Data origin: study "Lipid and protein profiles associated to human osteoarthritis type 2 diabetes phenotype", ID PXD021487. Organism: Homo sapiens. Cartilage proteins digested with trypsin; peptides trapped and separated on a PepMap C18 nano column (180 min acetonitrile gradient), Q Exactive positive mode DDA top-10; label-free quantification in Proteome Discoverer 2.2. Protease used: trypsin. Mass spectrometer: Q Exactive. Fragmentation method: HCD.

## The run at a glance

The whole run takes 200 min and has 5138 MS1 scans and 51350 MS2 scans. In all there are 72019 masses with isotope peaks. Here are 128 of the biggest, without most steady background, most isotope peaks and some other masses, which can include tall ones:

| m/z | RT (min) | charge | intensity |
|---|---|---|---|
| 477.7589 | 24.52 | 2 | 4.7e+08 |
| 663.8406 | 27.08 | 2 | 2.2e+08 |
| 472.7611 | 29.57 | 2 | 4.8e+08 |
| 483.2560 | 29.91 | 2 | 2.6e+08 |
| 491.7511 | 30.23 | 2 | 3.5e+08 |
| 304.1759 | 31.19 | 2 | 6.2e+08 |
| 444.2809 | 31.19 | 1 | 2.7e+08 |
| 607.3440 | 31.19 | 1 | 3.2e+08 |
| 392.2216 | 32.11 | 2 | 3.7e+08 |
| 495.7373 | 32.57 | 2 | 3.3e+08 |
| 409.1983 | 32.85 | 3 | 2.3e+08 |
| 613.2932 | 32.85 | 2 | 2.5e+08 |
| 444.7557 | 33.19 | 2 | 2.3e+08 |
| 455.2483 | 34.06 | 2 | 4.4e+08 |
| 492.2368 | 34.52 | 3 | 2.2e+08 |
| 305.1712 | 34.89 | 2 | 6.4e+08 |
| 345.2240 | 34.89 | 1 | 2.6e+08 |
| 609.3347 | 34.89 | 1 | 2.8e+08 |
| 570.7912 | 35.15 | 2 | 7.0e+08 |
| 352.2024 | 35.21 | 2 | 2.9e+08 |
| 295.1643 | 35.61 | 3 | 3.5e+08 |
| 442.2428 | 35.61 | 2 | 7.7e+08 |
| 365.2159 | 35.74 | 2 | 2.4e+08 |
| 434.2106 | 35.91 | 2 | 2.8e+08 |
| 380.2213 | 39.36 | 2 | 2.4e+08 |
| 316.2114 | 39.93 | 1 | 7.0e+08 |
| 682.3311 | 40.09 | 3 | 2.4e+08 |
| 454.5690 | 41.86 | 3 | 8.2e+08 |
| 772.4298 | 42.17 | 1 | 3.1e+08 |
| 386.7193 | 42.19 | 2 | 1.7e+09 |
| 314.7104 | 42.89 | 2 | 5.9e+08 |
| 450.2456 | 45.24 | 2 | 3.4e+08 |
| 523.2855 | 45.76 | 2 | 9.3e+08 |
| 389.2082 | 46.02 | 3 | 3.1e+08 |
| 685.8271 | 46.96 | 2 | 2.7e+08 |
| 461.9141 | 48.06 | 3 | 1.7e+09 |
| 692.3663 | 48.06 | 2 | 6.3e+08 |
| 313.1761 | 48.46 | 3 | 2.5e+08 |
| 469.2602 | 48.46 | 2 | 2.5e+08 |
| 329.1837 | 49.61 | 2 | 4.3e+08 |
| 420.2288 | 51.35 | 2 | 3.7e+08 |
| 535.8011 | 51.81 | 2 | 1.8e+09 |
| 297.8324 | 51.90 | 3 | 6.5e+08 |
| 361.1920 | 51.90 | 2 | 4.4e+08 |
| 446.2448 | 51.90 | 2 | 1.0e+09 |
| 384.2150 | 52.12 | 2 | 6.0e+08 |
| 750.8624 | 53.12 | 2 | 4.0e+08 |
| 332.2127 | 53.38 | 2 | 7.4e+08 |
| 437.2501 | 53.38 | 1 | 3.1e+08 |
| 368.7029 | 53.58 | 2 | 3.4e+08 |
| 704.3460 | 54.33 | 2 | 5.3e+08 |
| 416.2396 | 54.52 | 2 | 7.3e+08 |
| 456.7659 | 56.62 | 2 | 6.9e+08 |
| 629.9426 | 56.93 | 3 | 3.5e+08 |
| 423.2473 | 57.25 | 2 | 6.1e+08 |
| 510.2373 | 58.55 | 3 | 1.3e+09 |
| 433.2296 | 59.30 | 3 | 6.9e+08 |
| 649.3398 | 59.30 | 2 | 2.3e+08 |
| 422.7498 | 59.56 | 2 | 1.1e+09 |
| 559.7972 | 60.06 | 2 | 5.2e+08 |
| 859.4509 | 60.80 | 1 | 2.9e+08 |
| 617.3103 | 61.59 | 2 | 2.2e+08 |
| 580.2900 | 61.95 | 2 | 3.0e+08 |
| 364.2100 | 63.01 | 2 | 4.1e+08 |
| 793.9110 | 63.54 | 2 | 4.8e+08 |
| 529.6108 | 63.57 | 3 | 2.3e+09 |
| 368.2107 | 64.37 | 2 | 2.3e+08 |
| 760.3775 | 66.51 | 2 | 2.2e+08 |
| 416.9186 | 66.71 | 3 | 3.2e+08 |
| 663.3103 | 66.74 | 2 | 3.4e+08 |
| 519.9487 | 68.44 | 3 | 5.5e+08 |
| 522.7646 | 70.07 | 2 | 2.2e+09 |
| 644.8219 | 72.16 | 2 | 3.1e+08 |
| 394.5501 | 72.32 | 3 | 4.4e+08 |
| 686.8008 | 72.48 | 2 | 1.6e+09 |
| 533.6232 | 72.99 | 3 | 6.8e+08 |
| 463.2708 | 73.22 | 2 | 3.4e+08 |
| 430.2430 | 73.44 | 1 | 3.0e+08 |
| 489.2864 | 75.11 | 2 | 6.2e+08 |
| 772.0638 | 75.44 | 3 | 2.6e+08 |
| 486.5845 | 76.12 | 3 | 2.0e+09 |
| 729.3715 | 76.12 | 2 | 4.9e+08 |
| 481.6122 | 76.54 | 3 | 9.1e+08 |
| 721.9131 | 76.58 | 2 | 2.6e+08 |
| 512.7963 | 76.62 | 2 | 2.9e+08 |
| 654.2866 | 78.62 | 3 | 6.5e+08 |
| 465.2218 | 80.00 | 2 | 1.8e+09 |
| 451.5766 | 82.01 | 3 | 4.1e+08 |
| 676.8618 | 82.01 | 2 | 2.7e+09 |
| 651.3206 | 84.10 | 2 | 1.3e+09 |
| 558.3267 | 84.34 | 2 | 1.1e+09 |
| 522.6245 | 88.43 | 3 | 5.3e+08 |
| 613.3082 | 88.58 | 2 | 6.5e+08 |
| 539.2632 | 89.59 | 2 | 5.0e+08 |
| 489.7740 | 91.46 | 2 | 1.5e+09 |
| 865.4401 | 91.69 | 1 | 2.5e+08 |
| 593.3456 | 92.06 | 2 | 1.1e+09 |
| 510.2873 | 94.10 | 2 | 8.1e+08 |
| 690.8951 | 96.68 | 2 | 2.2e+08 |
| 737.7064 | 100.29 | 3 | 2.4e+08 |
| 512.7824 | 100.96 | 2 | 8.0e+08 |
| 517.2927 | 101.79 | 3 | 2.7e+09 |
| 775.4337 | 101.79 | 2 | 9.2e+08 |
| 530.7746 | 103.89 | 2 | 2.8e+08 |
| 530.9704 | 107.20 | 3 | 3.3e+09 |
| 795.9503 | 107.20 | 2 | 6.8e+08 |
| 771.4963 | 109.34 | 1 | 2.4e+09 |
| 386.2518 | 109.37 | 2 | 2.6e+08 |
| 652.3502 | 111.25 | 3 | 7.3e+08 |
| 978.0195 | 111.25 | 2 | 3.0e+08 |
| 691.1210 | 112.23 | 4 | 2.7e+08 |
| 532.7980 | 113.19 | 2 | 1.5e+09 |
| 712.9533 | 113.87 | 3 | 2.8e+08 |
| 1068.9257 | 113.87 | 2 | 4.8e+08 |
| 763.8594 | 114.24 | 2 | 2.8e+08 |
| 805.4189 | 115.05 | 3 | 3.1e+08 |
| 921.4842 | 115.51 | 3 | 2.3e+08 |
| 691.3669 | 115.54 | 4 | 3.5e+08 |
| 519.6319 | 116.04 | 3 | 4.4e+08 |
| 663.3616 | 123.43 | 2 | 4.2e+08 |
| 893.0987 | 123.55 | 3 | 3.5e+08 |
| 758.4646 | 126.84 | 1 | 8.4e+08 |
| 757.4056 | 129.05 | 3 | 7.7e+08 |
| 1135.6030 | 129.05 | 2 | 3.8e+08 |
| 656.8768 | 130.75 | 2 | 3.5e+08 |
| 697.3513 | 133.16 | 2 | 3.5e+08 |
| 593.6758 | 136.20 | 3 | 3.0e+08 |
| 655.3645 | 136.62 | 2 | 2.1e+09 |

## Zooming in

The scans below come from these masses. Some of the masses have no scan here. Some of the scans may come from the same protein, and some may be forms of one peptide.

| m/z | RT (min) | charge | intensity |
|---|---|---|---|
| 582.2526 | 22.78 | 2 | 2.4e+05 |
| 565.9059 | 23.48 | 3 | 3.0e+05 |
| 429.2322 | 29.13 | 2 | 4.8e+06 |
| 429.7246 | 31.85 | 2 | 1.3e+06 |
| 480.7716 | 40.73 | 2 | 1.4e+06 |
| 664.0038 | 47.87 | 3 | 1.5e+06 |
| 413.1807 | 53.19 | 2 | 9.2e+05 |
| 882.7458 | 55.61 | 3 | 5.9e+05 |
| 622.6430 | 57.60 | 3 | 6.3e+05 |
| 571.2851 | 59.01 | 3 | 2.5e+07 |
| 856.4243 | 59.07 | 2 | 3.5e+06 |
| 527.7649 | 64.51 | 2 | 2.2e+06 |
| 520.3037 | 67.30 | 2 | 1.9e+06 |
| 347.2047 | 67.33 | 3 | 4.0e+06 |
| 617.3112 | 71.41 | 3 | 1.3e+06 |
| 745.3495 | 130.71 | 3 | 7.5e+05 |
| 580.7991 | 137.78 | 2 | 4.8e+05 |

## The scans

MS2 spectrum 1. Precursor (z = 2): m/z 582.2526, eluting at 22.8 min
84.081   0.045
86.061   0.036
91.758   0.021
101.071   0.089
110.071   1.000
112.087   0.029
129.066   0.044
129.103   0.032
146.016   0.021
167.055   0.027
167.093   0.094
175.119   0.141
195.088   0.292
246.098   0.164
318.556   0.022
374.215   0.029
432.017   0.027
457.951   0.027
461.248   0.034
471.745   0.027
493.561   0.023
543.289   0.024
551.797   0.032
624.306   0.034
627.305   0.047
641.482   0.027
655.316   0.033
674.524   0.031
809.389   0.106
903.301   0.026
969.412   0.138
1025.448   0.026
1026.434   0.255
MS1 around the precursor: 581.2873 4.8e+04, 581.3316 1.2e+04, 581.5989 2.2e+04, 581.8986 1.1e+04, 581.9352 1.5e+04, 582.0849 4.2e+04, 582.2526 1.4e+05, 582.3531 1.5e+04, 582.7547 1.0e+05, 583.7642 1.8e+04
Best match: HGC[Carbamidomethyl]GQYSAQR (confidence 0.99)
Fragment ions:
mz,ion
175.119,y1
374.215,y3
461.248,y4
624.306,y5
809.389,y7
969.412,y8
1026.434,y9
195.088,b2
167.093,a2
101.071,Imm-Q
110.071,Imm-H
112.087,Imm-R-NH3

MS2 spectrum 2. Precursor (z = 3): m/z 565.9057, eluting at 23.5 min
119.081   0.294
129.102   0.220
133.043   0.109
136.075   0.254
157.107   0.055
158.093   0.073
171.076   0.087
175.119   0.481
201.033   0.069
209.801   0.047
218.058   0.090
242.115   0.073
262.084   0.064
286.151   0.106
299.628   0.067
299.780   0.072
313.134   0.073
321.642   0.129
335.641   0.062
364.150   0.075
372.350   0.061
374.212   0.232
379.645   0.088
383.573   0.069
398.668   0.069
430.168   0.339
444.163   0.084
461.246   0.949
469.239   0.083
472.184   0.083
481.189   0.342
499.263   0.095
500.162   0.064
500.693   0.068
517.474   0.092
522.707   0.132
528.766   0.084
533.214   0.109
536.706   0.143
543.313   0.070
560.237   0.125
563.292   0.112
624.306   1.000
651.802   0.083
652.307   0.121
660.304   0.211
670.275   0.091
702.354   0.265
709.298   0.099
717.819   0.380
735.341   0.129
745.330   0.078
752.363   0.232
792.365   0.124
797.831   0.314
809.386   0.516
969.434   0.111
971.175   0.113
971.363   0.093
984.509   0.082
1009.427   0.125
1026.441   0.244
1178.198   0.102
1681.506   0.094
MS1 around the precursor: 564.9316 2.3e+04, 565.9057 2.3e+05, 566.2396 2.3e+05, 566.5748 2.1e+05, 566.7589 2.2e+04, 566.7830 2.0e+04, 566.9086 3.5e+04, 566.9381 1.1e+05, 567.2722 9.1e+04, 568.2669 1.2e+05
Relative to scan 1, the neutral mass is about 532.20 Da heavier. The peaks in common include scan 1's y1, y3, y4, y5, y7, y8 and y9.
Best match: TC[Carbamidomethyl]DRHGC[Carbamidomethyl]GQYSAQR (confidence 0.99)
Fragment ions:
mz,ion
175.119,y1
374.212,y3
461.246,y4
624.306,y5
752.363,y6
809.386,y7
969.434,y8
1026.441,y9
660.304,y11++
717.819,y12++
797.831,y13++
262.084,b2
533.214,b4
670.275,b5
335.641,b5++
364.150,b6++
444.163,b7++
536.706,b9++
157.107,y1-H2O
158.093,y1-NH3
286.151,y2-NH3
735.341,y6-NH3
792.365,y7-NH3
1009.427,y9-NH3
651.802,y11-NH3++
560.237,precursor-NH3+++
218.058,internal-GC[Carbamidomethyl]
133.043,Imm-C(cam)
136.075,Imm-Y
652.307,y11-NH3++ isotope

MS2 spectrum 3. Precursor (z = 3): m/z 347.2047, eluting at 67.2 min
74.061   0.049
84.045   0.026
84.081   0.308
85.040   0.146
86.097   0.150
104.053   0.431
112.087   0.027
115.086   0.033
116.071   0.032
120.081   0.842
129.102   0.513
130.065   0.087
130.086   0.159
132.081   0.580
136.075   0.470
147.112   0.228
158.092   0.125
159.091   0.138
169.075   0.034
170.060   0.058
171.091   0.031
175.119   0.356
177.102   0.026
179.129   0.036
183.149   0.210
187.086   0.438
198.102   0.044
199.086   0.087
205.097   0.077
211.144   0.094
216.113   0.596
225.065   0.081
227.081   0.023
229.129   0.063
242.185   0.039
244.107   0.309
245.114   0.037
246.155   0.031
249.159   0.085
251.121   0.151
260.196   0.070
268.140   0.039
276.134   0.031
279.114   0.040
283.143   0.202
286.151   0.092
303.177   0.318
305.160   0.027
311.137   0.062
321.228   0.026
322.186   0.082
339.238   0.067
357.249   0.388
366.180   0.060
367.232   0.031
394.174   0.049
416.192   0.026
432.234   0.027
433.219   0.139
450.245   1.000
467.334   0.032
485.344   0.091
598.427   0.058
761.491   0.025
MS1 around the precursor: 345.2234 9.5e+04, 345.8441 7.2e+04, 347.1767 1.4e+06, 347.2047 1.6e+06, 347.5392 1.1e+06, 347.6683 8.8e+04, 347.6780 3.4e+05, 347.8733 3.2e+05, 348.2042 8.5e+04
Best match: MFYIKPIK (confidence 0.99)
Fragment ions:
mz,ion
147.112,y1
74.061,y1++
260.196,y2
357.249,y3
179.129,y3++
485.344,y4
598.427,y5
761.491,y6
279.114,b2
129.102,y1-H2O
130.086,y1-NH3
242.185,y2-H2O
339.238,y3-H2O
467.334,y4-H2O
251.121,a2
84.081,Imm-K-NH3
86.097,Imm-L/I
104.053,Imm-M
120.081,Imm-F
136.075,Imm-Y

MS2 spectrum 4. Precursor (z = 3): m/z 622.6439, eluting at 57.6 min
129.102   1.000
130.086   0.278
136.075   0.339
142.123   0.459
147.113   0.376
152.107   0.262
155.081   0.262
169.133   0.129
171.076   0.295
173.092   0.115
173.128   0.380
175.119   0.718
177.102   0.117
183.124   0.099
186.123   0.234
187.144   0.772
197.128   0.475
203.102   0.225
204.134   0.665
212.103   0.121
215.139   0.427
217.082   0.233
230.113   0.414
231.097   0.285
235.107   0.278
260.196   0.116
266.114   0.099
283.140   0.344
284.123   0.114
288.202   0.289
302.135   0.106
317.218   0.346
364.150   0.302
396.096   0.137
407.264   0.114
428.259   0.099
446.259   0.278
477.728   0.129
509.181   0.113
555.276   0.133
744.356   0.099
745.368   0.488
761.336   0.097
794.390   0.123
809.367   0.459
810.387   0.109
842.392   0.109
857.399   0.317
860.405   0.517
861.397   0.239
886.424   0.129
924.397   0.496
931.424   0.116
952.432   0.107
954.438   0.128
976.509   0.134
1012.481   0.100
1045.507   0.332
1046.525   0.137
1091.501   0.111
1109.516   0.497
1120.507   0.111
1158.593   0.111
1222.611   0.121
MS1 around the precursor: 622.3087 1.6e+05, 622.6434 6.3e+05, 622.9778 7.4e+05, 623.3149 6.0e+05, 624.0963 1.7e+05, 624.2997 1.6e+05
Best match: LTEATQLGKDSM[Oxidation]EELGK (confidence 0.99)
Fragment ions:
mz,ion
147.113,y1
204.134,y2
317.218,y3
446.259,y4
809.367,y7
924.397,y8
1109.516,y10
1222.611,y11
215.139,b2
860.405,b16++
129.102,y1-H2O
130.086,y1-NH3
186.123,y2-H2O
745.368,y7-CH4SO
1091.501,y10-H2O
1158.593,y11-CH4SO
197.128,b2-H2O
187.144,a2
284.123,internal-TEA-H2O
302.135,internal-TEA

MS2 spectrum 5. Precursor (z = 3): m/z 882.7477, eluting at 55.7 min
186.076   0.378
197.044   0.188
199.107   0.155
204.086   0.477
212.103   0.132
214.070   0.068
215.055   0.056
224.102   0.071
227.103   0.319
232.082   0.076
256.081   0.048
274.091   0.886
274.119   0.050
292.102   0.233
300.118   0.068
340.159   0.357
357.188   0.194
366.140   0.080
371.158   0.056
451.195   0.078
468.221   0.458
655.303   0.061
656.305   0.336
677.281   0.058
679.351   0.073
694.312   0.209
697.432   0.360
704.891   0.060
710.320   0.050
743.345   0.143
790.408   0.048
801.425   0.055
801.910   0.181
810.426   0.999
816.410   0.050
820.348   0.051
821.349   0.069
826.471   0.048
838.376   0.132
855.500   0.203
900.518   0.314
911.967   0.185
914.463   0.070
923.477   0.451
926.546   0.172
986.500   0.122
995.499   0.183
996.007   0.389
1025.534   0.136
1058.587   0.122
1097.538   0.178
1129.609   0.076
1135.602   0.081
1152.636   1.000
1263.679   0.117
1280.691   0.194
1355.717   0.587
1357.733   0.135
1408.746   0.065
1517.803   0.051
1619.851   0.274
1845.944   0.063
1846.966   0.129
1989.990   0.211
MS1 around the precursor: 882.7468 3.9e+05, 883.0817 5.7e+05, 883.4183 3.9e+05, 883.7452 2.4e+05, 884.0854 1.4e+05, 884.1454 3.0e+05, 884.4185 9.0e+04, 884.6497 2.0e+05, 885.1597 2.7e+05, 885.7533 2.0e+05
Best match: GSPEPNQQPEAGTPSLRPK + O-linked sugar of composition HexNAc1Hex1NeuAc1 (+656.228 Da) (site open) (confidence 0.90)
Fragment ions:
mz,ion
697.432,y6
855.500,y8
926.546,y9
1152.636,y11
1280.691,y12
1408.746,y13
704.891,y13++
1619.851,y15
810.426,y15++
1845.944,y17
923.477,y17++
371.158,b4
710.320,b7
838.376,b8
1135.602,y11-NH3
1263.679,y12-NH3
801.425,y15-H2O++
801.910,y15-NH3++
914.463,y17-H2O++
224.102,b3-H2O
820.348,b8-H2O
821.349,b8-NH3
186.076,oxonium HexNAc-H2O
204.086,oxonium HexNAc
274.091,oxonium NeuAc-H2O
292.102,oxonium NeuAc
366.140,oxonium HexHexNAc
995.499,Y0++
1989.990,Y0
199.107,internal-TP
212.103,internal-PN
227.103,internal-PE
340.159,internal-PNQ
468.221,internal-PNQQ
694.312,internal-PEPNQQ
996.007,Y0++ isotope

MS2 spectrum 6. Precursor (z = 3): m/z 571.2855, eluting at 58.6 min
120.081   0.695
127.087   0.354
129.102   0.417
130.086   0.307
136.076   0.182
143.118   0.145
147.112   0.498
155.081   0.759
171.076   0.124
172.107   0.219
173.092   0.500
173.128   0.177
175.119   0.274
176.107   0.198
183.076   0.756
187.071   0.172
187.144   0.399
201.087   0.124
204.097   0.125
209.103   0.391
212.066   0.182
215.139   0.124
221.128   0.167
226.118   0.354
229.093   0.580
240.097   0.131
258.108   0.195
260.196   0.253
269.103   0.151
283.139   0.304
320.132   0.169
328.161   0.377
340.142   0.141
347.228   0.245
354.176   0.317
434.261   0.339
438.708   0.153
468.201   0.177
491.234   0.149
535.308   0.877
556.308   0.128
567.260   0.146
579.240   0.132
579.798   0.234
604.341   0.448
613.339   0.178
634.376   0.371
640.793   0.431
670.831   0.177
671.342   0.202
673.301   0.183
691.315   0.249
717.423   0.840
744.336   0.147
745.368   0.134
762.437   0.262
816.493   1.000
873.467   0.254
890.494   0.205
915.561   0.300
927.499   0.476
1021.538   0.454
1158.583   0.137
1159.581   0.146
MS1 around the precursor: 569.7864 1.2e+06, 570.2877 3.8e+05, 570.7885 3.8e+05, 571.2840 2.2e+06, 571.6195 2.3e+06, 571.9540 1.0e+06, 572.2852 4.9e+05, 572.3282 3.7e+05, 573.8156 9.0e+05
Best match: EAGPQAHMQQVTSSLK (confidence 0.99)
Fragment ions:
mz,ion
147.112,y1
260.196,y2
347.228,y3
434.261,y4
535.308,y5
634.376,y6
762.437,y7
890.494,y8
1021.538,y9
1158.583,y10
579.798,y10++
201.087,b2
258.108,b3
691.315,b7
129.102,y1-H2O
130.086,y1-NH3
873.467,y8-NH3
670.831,y12-NH3++
183.076,b2-H2O
240.097,b3-H2O
673.301,b7-H2O
173.092,a2
226.118,internal-AGP
283.139,internal-GPQ
340.142,internal-AHM
354.176,internal-AGPQ
468.201,internal-QAHM
1159.581,y10 isotope

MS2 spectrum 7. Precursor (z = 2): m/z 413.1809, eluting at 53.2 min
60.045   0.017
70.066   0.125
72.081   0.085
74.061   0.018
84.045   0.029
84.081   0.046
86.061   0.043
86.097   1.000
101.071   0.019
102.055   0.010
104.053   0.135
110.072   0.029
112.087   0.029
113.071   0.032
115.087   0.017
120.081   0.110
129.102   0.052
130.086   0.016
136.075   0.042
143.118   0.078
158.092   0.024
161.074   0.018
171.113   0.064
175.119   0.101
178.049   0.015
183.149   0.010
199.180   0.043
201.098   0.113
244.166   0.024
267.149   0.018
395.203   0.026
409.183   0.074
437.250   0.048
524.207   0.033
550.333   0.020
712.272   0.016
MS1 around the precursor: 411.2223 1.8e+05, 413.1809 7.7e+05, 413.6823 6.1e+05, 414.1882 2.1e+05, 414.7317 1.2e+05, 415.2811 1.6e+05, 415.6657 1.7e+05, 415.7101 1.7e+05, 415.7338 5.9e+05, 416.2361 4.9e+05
Best match: not identified

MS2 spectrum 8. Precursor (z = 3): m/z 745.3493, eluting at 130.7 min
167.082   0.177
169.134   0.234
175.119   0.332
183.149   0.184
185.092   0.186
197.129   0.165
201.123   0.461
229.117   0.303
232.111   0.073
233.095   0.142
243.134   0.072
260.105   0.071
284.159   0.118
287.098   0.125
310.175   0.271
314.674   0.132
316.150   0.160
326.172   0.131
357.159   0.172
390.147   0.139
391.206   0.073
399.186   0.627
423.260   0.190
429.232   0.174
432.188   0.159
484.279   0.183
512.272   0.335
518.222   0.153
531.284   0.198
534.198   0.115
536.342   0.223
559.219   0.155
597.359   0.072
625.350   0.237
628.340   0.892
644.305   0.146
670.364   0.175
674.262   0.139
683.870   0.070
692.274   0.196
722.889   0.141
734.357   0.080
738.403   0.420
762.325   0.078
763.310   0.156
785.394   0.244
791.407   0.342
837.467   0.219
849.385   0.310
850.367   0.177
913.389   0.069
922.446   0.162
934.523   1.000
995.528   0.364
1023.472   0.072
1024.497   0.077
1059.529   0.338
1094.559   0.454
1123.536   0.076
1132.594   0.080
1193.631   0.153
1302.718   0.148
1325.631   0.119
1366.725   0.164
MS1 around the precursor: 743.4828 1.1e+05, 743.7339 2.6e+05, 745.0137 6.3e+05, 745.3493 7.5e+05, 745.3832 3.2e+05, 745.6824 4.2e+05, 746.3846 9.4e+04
Best match: unidentified

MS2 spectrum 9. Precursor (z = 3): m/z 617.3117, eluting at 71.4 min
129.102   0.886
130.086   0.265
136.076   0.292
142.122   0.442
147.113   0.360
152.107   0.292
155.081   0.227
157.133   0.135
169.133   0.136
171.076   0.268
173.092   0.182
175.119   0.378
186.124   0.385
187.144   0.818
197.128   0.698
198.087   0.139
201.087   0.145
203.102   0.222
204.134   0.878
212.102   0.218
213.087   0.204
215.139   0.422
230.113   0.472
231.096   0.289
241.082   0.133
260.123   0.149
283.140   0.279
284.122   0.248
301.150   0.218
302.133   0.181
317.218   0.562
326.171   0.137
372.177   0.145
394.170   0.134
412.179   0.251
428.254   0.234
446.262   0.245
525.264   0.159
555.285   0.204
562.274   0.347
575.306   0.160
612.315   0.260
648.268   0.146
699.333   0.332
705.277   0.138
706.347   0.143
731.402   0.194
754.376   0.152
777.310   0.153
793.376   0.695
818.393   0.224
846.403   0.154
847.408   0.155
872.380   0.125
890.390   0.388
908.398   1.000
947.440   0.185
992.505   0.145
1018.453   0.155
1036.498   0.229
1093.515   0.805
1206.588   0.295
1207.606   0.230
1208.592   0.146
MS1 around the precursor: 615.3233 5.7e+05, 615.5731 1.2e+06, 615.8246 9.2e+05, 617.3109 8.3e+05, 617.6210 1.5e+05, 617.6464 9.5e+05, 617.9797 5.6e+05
Against scan 4, the neutral mass is about 16.00 Da lighter. Shared peaks include scan 4's b2, y1, y2, y3 and y4. Shifted by that mass: scan 4's y7 to 793.376, y8 to 908.398, y10 to 1093.515, y11 to 1206.588.
Best match: LTEATQLGKDSMEELGK (confidence 0.99)
Fragment ions:
mz,ion
147.113,y1
204.134,y2
317.218,y3
446.262,y4
575.306,y5
706.347,y6
793.376,y7
908.398,y8
1036.498,y9
1093.515,y10
1206.588,y11
818.393,y15++
215.139,b2
129.102,y1-H2O
130.086,y1-NH3
186.124,y2-H2O
428.254,y4-H2O
890.390,y8-H2O
197.128,b2-H2O
326.171,b3-H2O
187.144,a2
155.081,internal-AT-H2O
173.092,internal-AT
201.087,internal-EA
203.102,internal-TE-CO
212.102,internal-TQ-H2O
213.087,internal-TE-H2O
230.113,internal-TQ
231.096,internal-TE
283.140,internal-ATQ-H2O
284.122,internal-TEA-H2O
301.150,internal-ATQ
302.133,internal-TEA
372.177,internal-EEL

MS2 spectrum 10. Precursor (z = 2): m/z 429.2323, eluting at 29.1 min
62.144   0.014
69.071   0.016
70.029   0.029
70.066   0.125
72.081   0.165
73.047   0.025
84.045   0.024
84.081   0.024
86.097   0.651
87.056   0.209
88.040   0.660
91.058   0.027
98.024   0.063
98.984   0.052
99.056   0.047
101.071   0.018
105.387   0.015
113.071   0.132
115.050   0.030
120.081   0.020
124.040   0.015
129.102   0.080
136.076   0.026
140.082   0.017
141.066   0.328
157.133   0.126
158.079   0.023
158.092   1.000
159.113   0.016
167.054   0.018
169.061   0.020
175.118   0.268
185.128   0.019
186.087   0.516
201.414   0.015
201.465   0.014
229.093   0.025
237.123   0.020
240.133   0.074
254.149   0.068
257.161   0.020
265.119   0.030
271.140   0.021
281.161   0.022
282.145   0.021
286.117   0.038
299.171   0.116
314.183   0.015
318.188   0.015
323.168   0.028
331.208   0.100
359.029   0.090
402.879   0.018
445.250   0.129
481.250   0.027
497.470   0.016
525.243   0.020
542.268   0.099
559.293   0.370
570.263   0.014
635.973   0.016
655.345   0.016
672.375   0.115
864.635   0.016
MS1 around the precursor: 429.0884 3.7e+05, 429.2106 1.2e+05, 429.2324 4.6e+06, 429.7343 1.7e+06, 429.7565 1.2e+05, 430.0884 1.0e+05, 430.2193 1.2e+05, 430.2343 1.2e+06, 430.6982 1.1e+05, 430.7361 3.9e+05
Best match: NAINNGVR (confidence 0.99)
Fragment ions:
mz,ion
175.118,y1
331.208,y3
445.250,y4
559.293,y5
672.375,y6
186.087,b2
299.171,b3
257.161,y2-NH3
314.183,y3-NH3
542.268,y5-NH3
655.345,y6-NH3
169.061,b2-NH3
281.161,b3-H2O
282.145,b3-NH3
87.056,a1
158.092,a2
157.133,internal-AI-CO
185.128,internal-AI
229.093,internal-NN
271.140,internal-NGV
72.081,Imm-V
86.097,Imm-L/I

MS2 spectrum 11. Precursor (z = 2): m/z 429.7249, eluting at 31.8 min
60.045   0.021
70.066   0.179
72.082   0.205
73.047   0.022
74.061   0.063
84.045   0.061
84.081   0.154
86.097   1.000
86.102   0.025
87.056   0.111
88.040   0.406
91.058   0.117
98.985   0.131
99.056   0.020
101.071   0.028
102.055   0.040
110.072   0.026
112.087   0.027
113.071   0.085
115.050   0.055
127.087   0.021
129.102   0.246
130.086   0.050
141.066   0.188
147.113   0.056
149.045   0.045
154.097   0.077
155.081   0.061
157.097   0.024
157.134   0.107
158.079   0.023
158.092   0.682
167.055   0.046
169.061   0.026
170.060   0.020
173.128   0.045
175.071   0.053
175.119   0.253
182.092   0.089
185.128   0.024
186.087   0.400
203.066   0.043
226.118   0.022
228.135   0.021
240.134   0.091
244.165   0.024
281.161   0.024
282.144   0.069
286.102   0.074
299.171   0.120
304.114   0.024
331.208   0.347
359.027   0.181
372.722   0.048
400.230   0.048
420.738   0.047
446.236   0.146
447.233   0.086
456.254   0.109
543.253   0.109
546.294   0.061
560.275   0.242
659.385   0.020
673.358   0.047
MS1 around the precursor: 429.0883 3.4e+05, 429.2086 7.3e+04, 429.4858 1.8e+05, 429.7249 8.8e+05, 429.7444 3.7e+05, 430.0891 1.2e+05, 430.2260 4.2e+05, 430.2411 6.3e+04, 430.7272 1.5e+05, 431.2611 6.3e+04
Compared with scan 10, this peptide measures about 0.99 Da heavier. Shared peaks include that scan's b2, b3, y1 and y3. Moved by the same mass: scan 10's y4 to 446.236, y5 to 560.275, y6 to 673.358.
Best match: NAINN[Deamidated]GVR (confidence 0.99)
Fragment ions:
mz,ion
175.119,y1
331.208,y3
446.236,y4
560.275,y5
673.358,y6
186.087,b2
299.171,b3
543.253,y5-NH3
169.061,b2-NH3
281.161,b3-H2O
282.144,b3-NH3
87.056,a1
158.092,a2
129.102,internal-GV-CO
157.097,internal-GV
157.134,internal-AI-CO
185.128,internal-AI
228.135,internal-IN
72.082,Imm-V
86.097,Imm-L/I
112.087,Imm-R-NH3

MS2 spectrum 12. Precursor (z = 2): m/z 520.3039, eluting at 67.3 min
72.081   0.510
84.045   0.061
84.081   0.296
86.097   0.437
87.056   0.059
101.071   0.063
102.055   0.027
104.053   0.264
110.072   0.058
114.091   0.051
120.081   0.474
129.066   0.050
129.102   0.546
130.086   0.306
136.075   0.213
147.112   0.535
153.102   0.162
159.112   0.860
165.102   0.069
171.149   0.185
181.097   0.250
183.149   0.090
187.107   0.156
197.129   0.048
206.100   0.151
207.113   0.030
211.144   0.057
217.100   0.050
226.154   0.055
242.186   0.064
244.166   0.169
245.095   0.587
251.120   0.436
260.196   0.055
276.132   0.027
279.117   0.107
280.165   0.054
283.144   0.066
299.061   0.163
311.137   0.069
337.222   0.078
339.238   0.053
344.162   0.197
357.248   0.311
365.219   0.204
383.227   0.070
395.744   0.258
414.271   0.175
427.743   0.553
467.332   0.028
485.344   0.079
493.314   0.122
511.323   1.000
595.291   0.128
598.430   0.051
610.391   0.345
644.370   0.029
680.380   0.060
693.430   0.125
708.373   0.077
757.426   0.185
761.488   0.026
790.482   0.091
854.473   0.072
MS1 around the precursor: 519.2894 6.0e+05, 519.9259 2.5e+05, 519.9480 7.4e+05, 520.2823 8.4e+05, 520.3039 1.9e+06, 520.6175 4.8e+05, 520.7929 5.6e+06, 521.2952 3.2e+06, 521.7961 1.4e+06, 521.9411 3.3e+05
Same neutral mass as scan 3, at another charge and at about the same time. The peaks in common include scan 3's b2, y1, y2, y3, y4, y5 and y6.
Best match: MFYIKPIK (confidence 0.99)
Fragment ions:
mz,ion
147.112,y1
260.196,y2
357.248,y3
485.344,y4
598.430,y5
761.488,y6
279.117,b2
129.102,y1-H2O
130.086,y1-NH3
242.186,y2-H2O
339.238,y3-H2O
467.332,y4-H2O
251.120,a2
84.081,Imm-K-NH3
86.097,Imm-L/I
104.053,Imm-M
120.081,Imm-F
136.075,Imm-Y
Likely co-fragmented peptide: SVPM[Oxidation]VPPGIK, charge 2, m/z 520.79; its peaks: b2 187.107, y4 414.271, y5 511.323, y6 610.391, y7 757.426, y8 854.473

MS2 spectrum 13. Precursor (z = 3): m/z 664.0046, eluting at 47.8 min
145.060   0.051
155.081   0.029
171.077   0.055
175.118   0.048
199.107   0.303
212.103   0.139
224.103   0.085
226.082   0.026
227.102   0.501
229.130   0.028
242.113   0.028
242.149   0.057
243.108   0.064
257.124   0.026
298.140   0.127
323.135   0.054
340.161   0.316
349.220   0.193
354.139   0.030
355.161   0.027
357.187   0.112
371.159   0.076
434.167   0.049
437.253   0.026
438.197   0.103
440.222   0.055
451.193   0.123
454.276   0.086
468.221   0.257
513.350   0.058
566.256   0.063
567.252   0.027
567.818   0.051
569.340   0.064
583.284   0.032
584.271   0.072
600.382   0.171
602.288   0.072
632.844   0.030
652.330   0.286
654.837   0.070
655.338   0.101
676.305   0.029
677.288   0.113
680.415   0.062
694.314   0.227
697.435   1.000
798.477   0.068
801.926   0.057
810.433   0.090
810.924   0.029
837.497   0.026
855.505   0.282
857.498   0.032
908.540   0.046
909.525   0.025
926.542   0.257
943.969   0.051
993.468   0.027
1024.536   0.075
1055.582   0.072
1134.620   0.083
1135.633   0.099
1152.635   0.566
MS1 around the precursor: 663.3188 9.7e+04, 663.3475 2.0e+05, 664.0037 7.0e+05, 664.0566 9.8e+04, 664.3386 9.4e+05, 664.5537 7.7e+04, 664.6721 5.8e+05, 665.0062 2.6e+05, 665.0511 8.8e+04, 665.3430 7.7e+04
Best match: GSPEPNQQPEAGTPSLRPK (confidence 0.99)
Fragment ions:
mz,ion
513.350,y4
600.382,y5
697.435,y6
349.220,y6++
798.477,y7
855.505,y8
926.542,y9
1055.582,y10
1152.635,y11
810.433,y15++
145.060,b2
242.113,b3
371.159,b4
680.415,y6-NH3
837.497,y8-H2O
1134.620,y11-H2O
567.818,y11-H2O++
224.103,b3-H2O
199.107,internal-TP
212.103,internal-PN
227.102,internal-PE
229.130,internal-QQ-CO
243.108,internal-NQ
257.124,internal-QQ
298.140,internal-PEA
340.161,internal-PNQ
355.161,internal-QPE
438.197,internal-PEPN
454.276,internal-PSLR
468.221,internal-PNQQ
566.256,internal-PEPNQ
694.314,internal-PEPNQQ

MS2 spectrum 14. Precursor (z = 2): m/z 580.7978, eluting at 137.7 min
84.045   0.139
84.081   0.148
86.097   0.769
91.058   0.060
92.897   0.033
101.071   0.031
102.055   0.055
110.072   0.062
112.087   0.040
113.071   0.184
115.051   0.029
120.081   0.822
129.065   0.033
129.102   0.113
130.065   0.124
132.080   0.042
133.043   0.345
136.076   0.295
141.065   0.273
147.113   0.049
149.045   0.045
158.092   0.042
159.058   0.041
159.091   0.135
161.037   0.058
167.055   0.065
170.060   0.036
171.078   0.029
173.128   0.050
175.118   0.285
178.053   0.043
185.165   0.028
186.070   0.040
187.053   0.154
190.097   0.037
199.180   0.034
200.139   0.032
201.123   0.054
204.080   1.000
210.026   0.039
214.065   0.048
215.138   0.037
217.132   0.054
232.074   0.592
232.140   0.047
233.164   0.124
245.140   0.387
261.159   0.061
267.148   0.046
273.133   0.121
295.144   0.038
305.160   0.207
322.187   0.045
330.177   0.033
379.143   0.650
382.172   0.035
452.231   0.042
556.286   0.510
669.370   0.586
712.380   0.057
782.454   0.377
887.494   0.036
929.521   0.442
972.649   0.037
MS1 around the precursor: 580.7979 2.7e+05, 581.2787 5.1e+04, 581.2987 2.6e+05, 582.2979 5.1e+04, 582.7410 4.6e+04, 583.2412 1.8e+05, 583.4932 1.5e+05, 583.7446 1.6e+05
Best match: C[Carbamidomethyl]AFLISFFR (confidence 0.99)
Fragment ions:
mz,ion
175.118,y1
322.187,y2
556.286,y4
669.370,y5
782.454,y6
929.521,y7
232.074,b2
379.143,b3
158.092,y1-NH3
305.160,y2-NH3
452.231,y3-NH3
214.065,b2-H2O
133.043,a1
204.080,a2
173.128,internal-IS-CO
201.123,internal-IS
233.164,internal-FL-CO
261.159,internal-FL
267.148,internal-FF-CO
295.144,internal-FF
382.172,internal-SFF
86.097,Imm-L/I
112.087,Imm-R-NH3
120.081,Imm-F

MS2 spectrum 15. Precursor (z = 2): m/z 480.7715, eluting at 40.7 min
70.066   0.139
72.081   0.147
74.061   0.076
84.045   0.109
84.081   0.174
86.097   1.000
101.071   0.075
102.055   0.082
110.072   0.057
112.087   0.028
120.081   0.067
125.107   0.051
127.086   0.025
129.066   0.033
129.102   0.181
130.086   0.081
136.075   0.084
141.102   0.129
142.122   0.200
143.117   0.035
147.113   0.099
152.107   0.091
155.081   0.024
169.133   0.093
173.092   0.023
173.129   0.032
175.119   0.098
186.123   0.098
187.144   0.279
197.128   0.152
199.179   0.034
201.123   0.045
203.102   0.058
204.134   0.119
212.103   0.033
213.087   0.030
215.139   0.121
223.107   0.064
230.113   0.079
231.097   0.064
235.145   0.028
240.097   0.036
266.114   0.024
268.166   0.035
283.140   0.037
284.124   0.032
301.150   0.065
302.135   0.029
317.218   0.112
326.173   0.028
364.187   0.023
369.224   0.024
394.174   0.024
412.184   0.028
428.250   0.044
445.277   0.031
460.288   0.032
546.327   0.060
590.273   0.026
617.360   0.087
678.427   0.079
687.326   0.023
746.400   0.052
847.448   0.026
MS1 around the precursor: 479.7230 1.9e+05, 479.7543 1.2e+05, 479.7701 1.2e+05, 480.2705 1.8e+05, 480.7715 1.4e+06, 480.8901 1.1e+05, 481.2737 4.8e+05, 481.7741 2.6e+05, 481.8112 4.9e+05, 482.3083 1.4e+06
Relative to scan 9, the neutral mass is about 889.38 Da lighter. Shared peaks include scan 9's b2, y1, y2 and y3.
Best match: LTEATQLGK (confidence 0.99)
Fragment ions:
mz,ion
147.113,y1
204.134,y2
317.218,y3
445.277,y4
546.327,y5
617.360,y6
746.400,y7
847.448,y8
215.139,b2
129.102,y1-H2O
130.086,y1-NH3
186.123,y2-H2O
428.250,y4-NH3
197.128,b2-H2O
326.173,b3-H2O
187.144,a2
155.081,internal-AT-H2O
173.092,internal-AT
203.102,internal-TE-CO
212.103,internal-TQ-H2O
213.087,internal-TE-H2O
230.113,internal-TQ
231.097,internal-TE
283.140,internal-ATQ-H2O
284.124,internal-TEA-H2O
301.150,internal-ATQ
302.135,internal-TEA
74.061,Imm-T
84.045,Imm-E-H2O
84.081,Imm-K-NH3
86.097,Imm-L/I
101.071,Imm-Q
102.055,Imm-E

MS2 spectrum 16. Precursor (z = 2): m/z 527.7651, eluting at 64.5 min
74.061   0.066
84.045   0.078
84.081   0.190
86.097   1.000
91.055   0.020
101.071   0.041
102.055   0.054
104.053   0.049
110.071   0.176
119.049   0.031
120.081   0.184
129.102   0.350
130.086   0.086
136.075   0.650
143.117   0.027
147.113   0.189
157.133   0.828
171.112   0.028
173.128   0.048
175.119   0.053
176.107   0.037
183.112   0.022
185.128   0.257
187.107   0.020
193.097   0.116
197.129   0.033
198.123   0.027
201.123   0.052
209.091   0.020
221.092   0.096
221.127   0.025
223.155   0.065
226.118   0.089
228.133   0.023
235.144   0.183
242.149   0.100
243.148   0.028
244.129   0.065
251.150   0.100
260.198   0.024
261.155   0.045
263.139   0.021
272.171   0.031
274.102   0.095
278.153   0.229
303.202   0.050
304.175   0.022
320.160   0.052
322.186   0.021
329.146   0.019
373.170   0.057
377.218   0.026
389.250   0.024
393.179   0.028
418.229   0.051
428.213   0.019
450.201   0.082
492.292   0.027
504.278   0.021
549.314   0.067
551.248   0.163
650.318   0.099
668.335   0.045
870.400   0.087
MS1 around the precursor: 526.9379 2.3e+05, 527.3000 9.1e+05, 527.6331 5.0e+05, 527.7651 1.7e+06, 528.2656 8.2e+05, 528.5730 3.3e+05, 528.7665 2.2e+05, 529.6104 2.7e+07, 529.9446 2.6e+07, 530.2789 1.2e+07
Best match: ALGYVTGDMK (confidence 0.99)
Fragment ions:
mz,ion
147.113,y1
278.153,y2
393.179,y3
450.201,y4
551.248,y5
650.318,y6
870.400,y8
185.128,b2
242.149,b3
504.278,b5
129.102,y1-H2O
130.086,y1-NH3
157.133,a2
143.117,internal-LG-CO
171.112,internal-LG
173.128,internal-VT-CO
183.112,internal-VT-H2O
193.097,internal-GY-CO
201.123,internal-VT
221.092,internal-GY
235.144,internal-YV-CO
263.139,internal-YV
274.102,internal-TGD
320.160,internal-GYV
373.170,internal-VTGD
74.061,Imm-T
84.081,Imm-K-NH3
86.097,Imm-L/I
104.053,Imm-M
136.075,Imm-Y
Likely co-fragmented peptide: HLAGLGLTEAIDKNK, charge 3, m/z 527.30; its peaks: b2 251.150, y2 261.155, b3 322.186, y3 389.250, b5 492.292, b6 549.314

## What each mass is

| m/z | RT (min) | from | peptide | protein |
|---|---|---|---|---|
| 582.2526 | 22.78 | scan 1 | HGC[Carbamidomethyl]GQYSAQR | LECT2 |
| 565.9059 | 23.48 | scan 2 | TC[Carbamidomethyl]DRHGC[Carbamidomethyl]GQYSAQR | LECT2 |
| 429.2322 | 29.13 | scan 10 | NAINNGVR | LECT2 |
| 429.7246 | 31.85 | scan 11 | NAINN[Deamidated]GVR | LECT2 |
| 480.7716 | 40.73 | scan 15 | LTEATQLGK | FGFBP2 |
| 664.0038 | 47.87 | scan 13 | GSPEPNQQPEAGTPSLRPK | FGFBP2 |
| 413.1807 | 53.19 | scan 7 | unknown | - |
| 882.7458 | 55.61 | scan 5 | GSPEPNQQPEAGTPSLRPK plus O-linked sugar of composition HexNAc1Hex1NeuAc1 (+656.228 Da), site not determined | FGFBP2 |
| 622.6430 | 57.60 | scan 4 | LTEATQLGKDSM[Oxidation]EELGK | FGFBP2 |
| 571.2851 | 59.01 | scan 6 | EAGPQAHMQQVTSSLK | FGFBP2 |
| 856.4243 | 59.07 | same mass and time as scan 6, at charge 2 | EAGPQAHMQQVTSSLK | FGFBP2 |
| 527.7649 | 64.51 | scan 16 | ALGYVTGDMK | SLC14A1 |
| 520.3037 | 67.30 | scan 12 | MFYIKPIK | LECT2 |
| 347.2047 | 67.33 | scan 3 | MFYIKPIK | LECT2 |
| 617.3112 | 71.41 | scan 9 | LTEATQLGKDSMEELGK | FGFBP2 |
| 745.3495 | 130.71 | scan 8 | unknown | - |
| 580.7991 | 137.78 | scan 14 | C[Carbamidomethyl]AFLISFFR | FGFBP2 |

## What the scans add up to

- Scans 1, 2, 3, 10, 11 and 12: 4 peptides of Leukocyte cell-derived chemotaxin-2 (LECT2, O14960). These scans cover residues 35-48, 85-92 and 102-109 of its 151 residues.
- Scans 4, 5, 6, 9, 13, 14 and 15: 5 peptides of Fibroblast growth factor-binding protein 2 (FGFBP2, Q9BYJ0). These scans cover residues 119-153, 158-174 and 214-222 of its 223 residues.